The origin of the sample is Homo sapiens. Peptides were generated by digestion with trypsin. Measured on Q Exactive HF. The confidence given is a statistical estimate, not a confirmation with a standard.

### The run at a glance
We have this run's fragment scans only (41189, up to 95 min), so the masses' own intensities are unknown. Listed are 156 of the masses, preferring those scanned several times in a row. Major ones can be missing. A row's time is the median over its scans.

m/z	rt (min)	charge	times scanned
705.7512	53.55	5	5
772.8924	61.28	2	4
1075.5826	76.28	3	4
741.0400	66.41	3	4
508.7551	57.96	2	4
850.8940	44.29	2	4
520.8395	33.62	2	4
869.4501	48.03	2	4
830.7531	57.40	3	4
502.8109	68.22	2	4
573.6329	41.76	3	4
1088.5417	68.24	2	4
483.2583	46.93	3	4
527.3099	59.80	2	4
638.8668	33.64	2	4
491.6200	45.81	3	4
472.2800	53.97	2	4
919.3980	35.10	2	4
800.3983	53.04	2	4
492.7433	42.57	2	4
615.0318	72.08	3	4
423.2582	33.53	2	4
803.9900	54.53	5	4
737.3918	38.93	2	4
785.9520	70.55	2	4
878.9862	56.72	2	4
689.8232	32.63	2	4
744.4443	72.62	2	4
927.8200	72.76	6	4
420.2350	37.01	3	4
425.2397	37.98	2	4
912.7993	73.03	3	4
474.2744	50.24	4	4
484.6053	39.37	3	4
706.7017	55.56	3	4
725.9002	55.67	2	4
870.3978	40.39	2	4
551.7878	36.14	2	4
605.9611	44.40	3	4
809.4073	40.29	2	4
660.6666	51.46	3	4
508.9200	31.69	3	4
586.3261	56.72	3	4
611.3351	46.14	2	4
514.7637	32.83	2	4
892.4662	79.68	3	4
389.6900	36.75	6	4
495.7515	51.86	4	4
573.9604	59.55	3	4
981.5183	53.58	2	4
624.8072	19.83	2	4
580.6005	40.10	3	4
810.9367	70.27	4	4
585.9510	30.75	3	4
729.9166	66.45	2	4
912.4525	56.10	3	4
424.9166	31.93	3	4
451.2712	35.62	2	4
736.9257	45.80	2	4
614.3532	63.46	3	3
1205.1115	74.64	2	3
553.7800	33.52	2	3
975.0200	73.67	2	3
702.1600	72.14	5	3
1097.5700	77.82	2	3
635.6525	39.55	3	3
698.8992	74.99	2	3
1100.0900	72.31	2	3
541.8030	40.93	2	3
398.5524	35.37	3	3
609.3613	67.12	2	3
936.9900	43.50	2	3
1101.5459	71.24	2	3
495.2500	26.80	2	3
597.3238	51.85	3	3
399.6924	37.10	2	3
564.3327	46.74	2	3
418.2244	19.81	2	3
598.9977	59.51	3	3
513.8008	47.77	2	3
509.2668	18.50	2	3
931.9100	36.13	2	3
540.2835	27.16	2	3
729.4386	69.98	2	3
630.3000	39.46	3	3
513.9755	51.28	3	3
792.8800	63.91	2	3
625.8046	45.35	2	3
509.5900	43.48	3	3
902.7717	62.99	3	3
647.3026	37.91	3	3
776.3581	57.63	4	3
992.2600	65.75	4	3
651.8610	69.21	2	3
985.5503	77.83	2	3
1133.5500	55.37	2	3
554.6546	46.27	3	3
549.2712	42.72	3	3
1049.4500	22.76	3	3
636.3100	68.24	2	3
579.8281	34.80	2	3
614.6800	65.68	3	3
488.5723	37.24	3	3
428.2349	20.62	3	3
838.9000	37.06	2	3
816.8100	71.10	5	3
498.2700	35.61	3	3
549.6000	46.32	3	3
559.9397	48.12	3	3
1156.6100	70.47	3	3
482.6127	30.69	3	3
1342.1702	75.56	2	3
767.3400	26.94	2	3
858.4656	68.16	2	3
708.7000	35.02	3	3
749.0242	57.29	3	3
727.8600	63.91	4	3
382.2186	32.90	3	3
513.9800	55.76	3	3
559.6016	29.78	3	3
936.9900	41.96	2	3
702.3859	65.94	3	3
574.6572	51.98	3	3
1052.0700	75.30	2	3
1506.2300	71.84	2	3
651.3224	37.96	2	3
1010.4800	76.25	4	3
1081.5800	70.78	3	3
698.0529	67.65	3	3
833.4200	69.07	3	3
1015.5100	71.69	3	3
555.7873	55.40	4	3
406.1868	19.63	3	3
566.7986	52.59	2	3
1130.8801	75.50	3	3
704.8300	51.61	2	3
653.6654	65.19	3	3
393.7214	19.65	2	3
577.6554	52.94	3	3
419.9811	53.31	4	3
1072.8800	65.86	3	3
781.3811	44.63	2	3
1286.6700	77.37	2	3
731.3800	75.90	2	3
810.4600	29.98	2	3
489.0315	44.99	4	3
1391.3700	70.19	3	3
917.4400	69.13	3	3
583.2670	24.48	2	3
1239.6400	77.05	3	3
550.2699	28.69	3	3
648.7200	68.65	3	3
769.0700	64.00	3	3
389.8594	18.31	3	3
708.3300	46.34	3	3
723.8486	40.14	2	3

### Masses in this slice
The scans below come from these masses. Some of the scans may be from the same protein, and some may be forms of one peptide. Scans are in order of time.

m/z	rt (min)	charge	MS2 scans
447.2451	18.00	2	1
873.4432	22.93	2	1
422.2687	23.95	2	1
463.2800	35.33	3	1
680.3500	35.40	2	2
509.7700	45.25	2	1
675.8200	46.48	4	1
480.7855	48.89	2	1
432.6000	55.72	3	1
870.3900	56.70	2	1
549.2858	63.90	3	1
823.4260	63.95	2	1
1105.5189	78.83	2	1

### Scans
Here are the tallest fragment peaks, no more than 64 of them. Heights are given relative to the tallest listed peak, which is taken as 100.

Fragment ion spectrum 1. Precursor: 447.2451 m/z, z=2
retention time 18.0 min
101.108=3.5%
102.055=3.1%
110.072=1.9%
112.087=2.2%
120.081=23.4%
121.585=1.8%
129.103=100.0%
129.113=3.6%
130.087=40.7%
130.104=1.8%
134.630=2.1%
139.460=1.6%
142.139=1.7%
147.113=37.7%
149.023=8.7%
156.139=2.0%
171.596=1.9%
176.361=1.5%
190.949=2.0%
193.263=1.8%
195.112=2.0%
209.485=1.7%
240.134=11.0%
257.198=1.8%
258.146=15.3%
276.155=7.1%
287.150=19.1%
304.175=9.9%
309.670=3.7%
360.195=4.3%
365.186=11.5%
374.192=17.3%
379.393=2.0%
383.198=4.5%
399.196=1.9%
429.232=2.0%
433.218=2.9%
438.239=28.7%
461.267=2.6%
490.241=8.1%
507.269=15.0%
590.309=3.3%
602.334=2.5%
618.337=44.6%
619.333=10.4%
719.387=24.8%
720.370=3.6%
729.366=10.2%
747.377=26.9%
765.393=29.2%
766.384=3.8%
Annotated peaks: 147.113 y1 +K; 276.155 y2 +E; 461.267 y4 +GK; 590.309 y5 +E; 304.175 b2 +FR; 433.218 b3 +E; 490.241 b4 +G; 618.337 b5 +K; 309.670 b5++; 747.377 b6 +E; 374.192 b6++; 129.103 y1-H2O; 130.087 y1-NH3; 258.146 y2-H2O; 287.150 b2-NH3; 729.366 b6-H2O; 365.186 b6-H2O++; 438.239 p-H2O++; 101.108 imm K; 102.055 imm E; 112.087 imm R-NH3; 120.081 imm F; 129.113 imm R; 130.104 y1-H2O 13C
ID: FREGKEK (very high)

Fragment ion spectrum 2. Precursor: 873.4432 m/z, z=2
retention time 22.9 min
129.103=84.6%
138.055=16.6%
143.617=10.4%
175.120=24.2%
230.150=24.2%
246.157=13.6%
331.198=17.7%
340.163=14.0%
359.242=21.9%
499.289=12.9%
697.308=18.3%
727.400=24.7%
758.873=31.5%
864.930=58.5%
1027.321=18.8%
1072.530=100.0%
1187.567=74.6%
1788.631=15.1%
Annotated peaks: 175.120 y1 +R; 246.157 y2 +A; 359.242 y3 +I; 1072.530 y10; 1187.567 y11 +D; 758.873 y14++ +SNK; 230.150 b2 +TK; 864.930 p-NH3++
ID: TKSNKDGGNQEVEIAR (high)

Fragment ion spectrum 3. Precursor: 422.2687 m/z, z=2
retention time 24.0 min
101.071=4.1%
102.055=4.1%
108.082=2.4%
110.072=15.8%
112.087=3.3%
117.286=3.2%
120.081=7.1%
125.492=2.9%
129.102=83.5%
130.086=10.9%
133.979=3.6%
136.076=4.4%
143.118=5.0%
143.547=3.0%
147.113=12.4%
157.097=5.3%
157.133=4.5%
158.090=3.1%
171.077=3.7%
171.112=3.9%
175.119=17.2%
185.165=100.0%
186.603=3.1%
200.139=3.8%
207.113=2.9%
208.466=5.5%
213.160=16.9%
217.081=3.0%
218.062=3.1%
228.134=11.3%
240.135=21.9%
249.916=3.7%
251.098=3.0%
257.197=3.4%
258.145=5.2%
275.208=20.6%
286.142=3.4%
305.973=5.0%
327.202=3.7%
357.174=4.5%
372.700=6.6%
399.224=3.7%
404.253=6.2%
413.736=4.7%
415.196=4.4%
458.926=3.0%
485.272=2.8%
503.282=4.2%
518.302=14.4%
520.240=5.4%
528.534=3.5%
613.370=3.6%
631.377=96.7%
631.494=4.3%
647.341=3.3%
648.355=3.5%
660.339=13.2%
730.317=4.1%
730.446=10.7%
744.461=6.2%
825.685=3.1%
Annotated peaks: 147.113 y1 +K; 275.208 y2 +K; 404.253 y3 +E; 631.377 y6 +GGL; 744.461 y7 +I; 213.160 b2 +VI; 327.202 b4 +GG; 129.102 y1-H2O; 130.086 y1-NH3; 257.197 y2-H2O; 613.370 y6-H2O; 185.165 a2; 143.118 int IG-CO; 171.112 int IG; 228.134 int IGG; 240.135 int EK-H2O; 258.145 int EK; 357.174 int GGLE; 102.055 imm E
ID: VIGGLEKK (high)

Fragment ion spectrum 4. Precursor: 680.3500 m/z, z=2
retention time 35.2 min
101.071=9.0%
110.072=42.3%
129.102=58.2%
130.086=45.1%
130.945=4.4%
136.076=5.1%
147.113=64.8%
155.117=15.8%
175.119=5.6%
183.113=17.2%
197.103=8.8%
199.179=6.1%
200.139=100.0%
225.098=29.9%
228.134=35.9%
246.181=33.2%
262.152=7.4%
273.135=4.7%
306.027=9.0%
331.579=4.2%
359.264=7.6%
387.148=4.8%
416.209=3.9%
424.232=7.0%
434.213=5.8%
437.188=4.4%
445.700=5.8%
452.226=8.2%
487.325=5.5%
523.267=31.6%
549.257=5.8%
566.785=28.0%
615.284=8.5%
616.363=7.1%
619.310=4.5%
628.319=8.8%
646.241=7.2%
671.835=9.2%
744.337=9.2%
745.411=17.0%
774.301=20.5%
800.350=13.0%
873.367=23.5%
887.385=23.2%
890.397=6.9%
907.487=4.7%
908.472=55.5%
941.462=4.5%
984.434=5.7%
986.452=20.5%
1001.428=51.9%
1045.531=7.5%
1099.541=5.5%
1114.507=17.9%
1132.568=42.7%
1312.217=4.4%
Annotated peaks: 147.113 y1 +K; 246.181 y2 +V; 359.264 y3 +L; 487.325 y4 +Q; 616.363 y5 +E; 745.411 y6 +E; 908.472 y7 +Y; 1045.531 y8 +H; 523.267 y8++; 1132.568 y9 +S; 566.785 y9++; 228.134 b2 +NI; 452.226 b4 +SH; 615.284 b5 +Y; 744.337 b6 +E; 873.367 b7 +E; 437.188 b7++; 1001.428 b8 +Q; 1114.507 b9 +L; 129.102 y1-H2O; 130.086 y1-NH3; 434.213 b4-H2O; 549.257 b9-NH3++; 200.139 a2; 424.232 a4; 671.835 p-NH3++; 197.103 int SH-CO; 225.098 int SH; 387.148 int EEQ; 101.071 imm Q; 110.072 imm H; 136.076 imm Y
ID: NISHYEEQLVK (very high)

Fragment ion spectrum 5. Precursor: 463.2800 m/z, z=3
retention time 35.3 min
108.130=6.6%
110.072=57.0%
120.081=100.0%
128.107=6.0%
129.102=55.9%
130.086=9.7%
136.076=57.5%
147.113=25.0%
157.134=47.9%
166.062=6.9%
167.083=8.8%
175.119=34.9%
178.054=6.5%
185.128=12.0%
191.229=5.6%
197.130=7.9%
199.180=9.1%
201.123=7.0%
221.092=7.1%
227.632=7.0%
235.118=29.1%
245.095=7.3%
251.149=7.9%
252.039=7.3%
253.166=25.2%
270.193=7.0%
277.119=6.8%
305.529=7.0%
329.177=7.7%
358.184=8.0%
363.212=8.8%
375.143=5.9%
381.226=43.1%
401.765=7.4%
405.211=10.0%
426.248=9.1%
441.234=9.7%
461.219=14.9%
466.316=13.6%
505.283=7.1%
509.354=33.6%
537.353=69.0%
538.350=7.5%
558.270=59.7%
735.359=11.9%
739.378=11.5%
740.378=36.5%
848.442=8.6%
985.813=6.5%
Annotated peaks: 147.113 y1 +K; 381.226 y3 +PH; 426.248 y7++; 270.193 b2 +LR; 466.316 b4 +PV; 537.353 b5 +A; 129.102 y1-H2O; 130.086 y1-NH3; 363.212 y3-H2O; 253.166 b2-NH3; 175.119 b3-H2O++; 509.354 a5; 358.184 int PM(ox)L; 110.072 imm H
ID: LRPVAPM(ox)LIPHK (high)

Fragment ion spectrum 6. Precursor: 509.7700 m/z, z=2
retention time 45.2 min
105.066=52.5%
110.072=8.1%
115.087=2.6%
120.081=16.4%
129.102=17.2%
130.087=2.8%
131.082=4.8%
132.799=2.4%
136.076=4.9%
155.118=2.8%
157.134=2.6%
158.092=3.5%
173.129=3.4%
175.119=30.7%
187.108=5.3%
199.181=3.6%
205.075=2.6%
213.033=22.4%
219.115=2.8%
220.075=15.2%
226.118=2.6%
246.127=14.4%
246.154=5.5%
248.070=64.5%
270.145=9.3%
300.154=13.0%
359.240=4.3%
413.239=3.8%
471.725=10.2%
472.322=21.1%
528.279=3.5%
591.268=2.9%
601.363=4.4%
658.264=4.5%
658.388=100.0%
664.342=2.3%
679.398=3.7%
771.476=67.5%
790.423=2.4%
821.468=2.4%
Annotated peaks: 175.119 y1 +R; 246.154 y2 +A; 359.240 y3 +L; 472.322 y4 +I; 601.363 y5 +E; 658.388 y6 +G; 771.476 y7 +I; 248.070 b2 +SC(cam); 158.092 y1-NH3; 220.075 a2; 300.154 int IGE; 413.239 int IGEI
ID: SC(cam)IGEILAR (very high)

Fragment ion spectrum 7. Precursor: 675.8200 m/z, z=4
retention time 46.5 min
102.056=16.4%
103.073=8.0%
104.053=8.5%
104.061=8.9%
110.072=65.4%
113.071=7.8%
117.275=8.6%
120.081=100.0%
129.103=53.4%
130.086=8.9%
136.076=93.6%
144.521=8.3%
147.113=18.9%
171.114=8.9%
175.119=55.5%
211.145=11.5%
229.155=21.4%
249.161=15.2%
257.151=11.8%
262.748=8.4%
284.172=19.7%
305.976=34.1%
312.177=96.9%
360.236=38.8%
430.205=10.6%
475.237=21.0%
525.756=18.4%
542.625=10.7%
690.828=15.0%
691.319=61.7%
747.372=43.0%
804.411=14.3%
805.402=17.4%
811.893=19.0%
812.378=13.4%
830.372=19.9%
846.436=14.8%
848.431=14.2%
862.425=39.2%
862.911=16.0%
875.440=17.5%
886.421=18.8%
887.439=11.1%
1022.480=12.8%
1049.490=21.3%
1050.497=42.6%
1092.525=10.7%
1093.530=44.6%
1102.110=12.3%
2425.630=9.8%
Annotated peaks: 147.113 y1 +K; 284.172 y2 +H; 690.828 y10++; 747.372 y11++ +I; 811.893 y12++ +E; 862.425 y13++ +T; 475.237 b4; 830.372 b7 +PEE; 129.103 y1-H2O; 130.086 y1-NH3; 430.205 y3-NH3; 102.056 imm E; 104.053 imm M; 110.072 imm H; 120.081 imm F; 136.076 imm Y
ID: KC(cam)VSPEEFTEIMNQREQFYHK (high)

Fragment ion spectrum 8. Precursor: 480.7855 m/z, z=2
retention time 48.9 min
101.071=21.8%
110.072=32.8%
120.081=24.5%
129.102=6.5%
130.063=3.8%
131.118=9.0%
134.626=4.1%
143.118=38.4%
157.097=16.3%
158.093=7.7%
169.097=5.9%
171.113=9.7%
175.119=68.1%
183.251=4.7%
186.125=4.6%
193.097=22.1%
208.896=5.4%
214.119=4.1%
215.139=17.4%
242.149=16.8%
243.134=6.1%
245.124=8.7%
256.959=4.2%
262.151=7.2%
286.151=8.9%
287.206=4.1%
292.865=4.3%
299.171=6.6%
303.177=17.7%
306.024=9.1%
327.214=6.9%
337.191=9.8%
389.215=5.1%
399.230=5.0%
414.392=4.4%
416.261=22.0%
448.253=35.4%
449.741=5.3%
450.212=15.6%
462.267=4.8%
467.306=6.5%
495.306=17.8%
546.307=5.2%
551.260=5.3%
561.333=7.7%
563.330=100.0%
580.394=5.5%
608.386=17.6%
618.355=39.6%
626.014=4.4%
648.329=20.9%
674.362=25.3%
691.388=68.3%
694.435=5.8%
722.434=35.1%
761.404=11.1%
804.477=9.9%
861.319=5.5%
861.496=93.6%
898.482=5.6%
Annotated peaks: 175.119 y1 +R; 303.177 y2 +Q; 416.261 y3 +L; 563.330 y4 +F; 691.388 y5 +Q; 804.477 y6 +L; 861.496 y7 +G; 157.097 b2 +VG; 158.093 y1-NH3; 286.151 y2-NH3; 546.307 y4-NH3; 674.362 y5-NH3; 129.102 a2; 143.118 int GL-CO; 171.113 int GL; 242.149 int LQ; 299.171 int GLQ; 101.071 imm Q; 120.081 imm F
ID: VGLQFLQR (very high)

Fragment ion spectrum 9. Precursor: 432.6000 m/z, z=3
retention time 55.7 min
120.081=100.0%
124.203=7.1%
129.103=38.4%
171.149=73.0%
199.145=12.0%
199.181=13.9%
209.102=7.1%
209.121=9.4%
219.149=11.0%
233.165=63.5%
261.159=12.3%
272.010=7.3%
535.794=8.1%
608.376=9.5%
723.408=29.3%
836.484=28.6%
Annotated peaks: 608.376 y5; 723.408 y6 +D; 836.484 y7 +I; 199.145 b2 +VV; 129.103 y1-H2O; 171.149 a2; 233.165 int FL-CO; 261.159 int FL; 120.081 imm F
ID: VVFLIDSFKVK as its M+1 isotope (high)

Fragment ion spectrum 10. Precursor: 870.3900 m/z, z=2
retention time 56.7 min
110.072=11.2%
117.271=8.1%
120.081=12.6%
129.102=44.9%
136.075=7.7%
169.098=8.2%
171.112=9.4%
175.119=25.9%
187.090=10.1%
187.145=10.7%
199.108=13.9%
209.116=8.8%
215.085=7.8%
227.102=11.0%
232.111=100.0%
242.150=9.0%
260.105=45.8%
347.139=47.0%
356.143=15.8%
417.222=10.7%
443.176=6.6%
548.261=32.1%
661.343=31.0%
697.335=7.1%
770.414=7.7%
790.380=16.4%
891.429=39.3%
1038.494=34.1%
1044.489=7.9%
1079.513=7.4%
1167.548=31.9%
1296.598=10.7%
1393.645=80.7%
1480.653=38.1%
Annotated peaks: 175.119 y1 +R; 417.222 y3 +NQ; 548.261 y4 +M; 661.343 y5 +I; 790.380 y6 +E; 891.429 y7 +T; 1038.494 y8 +F; 1167.548 y9 +E; 1296.598 y10 +E; 1393.645 y11 +P; 697.335 y11++; 1480.653 y12 +S; 260.105 b2 +C(cam)V; 347.139 b3 +S; 232.111 a2; 199.108 int PE-CO; 227.102 int PE; 356.143 int PEE; 443.176 int SPEE; 120.081 imm F
ID: C(cam)VSPEEFTEIMNQR (very high)

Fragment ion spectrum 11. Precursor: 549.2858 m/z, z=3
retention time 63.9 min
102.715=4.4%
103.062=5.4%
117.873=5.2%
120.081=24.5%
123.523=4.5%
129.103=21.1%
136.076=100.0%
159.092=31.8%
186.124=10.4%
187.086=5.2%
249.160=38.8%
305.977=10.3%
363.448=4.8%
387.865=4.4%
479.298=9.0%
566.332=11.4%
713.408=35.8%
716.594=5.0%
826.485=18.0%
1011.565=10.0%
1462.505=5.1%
Annotated peaks: 479.298 y4; 566.332 y5 +S; 826.485 y7 +IF; 1011.565 y9 +NA; 129.103 y1-H2O; 249.160 a2; 186.124 int GK; 120.081 imm F; 136.076 imm Y; 159.092 imm W
ID: YLDGWNAIFSFGKK (high)

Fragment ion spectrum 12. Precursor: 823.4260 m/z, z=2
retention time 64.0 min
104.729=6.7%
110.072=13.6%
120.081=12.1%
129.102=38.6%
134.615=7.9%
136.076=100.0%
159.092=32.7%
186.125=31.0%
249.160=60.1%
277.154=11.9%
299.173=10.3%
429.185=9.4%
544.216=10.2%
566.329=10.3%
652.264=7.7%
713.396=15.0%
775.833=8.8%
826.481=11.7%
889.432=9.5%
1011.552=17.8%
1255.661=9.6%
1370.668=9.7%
The same neutral mass as scan 11, in a different charge state and at about the same time. Recurring here: that scan's y5, y7 and y9.
Annotated peaks: 566.329 y5; 713.396 y6 +F; 826.481 y7 +I; 1011.552 y9 +NA; 277.154 b2 +YL; 129.102 y1-H2O; 249.160 a2; 186.125 int GK; 299.173 int NAI; 429.185 int GWNA; 120.081 imm F; 136.076 imm Y; 159.092 imm W
ID: YLDGWNAIFSFGKK (high)

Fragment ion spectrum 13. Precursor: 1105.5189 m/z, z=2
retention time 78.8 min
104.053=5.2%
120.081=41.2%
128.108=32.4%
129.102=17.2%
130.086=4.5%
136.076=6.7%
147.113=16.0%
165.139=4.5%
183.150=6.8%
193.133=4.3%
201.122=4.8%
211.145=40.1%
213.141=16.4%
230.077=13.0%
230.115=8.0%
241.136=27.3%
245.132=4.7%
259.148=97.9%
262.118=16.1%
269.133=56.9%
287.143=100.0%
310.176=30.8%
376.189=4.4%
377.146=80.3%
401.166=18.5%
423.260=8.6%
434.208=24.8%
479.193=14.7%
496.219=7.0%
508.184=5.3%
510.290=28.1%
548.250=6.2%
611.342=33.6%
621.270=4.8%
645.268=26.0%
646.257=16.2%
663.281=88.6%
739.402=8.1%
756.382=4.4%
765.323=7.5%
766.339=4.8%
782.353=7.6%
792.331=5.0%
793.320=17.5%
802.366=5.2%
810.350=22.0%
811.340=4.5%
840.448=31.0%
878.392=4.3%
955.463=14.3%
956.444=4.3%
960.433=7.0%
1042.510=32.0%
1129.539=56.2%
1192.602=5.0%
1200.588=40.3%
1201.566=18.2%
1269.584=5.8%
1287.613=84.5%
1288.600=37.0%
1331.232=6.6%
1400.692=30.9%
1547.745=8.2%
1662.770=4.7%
Annotated peaks: 147.113 y1 +K; 310.176 y2 +Y; 423.260 y3 +L; 510.290 y4 +S; 611.342 y5 +T; 739.402 y6 +Q; 840.448 y7 +T; 955.463 y8 +D; 1042.510 y9 +S; 1129.539 y10 +S; 1200.588 y11 +A; 1287.613 y12 +S; 1400.692 y13 +L; 1547.745 y14 +F; 1662.770 y15 +D; 287.143 b2 +(ac)-LM; 434.208 b3 +F; 548.250 b4 +N; 663.281 b5 +D; 810.350 b6 +F; 129.102 y1-H2O; 130.086 y1-NH3; 1269.584 y12-H2O; 269.133 b2-H2O; 645.268 b5-H2O; 646.257 b5-NH3; 792.331 b6-H2O; 793.320 b6-NH3; 128.108 a1; 259.148 a2; 782.353 a6; 201.122 int LS; 230.077 int ND; 230.115 int TQ; 262.118 int FN; 376.189 int DFL; 377.146 int FND; 508.184 int MFND; 104.053 imm M; 120.081 imm F; 136.076 imm Y
ID: (ac)-LMFNDFLSASSDTQTSLYK (low)

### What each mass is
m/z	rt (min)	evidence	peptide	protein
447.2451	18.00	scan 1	FREGKEK	DDX19A (or a close relative)
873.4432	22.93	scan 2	TKSNKDGGNQEVEIAR	PRKAR2A
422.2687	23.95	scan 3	VIGGLEKK	AFG3L2
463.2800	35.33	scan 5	LRPVAPM(ox)LIPHK	CYP17A1
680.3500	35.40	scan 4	NISHYEEQLVK	PRKAR2A
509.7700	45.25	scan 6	SC(cam)IGEILAR	CYP17A1
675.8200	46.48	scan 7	KC(cam)VSPEEFTEIMNQREQFYHK	HMGCS2
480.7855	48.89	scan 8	VGLQFLQR	CYP27A1
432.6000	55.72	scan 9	VVFLIDSFKVK as its M+1 isotope	CYP17A1
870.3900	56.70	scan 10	C(cam)VSPEEFTEIMNQR	HMGCS2
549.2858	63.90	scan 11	YLDGWNAIFSFGKK	CYP27A1
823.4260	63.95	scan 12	YLDGWNAIFSFGKK	CYP27A1
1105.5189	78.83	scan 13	(ac)-LMFNDFLSASSDTQTSLYK (uncertain)	HMGCS2, if the peptide is right

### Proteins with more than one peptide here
- Scans 2 and 4: 2 peptides of cAMP-dependent protein kinase type II-alpha regulatory subunit (PRKAR2A, P13861). These scans cover residues 314-329 and 381-391 of its 404 residues.
- Scans 5, 6 and 9: 3 peptides of Steroid 17-alpha-hydroxylase/17,20 lyase (CYP17A1, P05093). These scans cover residues 363-374, 441-449 and 482-492 of its 508 residues.
- Scans 7 and 10: 2 peptides of Hydroxymethylglutaryl-CoA synthase, mitochondrial (HMGCS2, P54868). These scans cover residues 453-473 of its 508 residues. Scan 13 may belong here too.
- Scans 8, 11 and 12: 2 peptides of Sterol 26-hydroxylase, mitochondrial (CYP27A1, Q02318). These scans cover residues 271-284 and 522-529 of its 531 residues.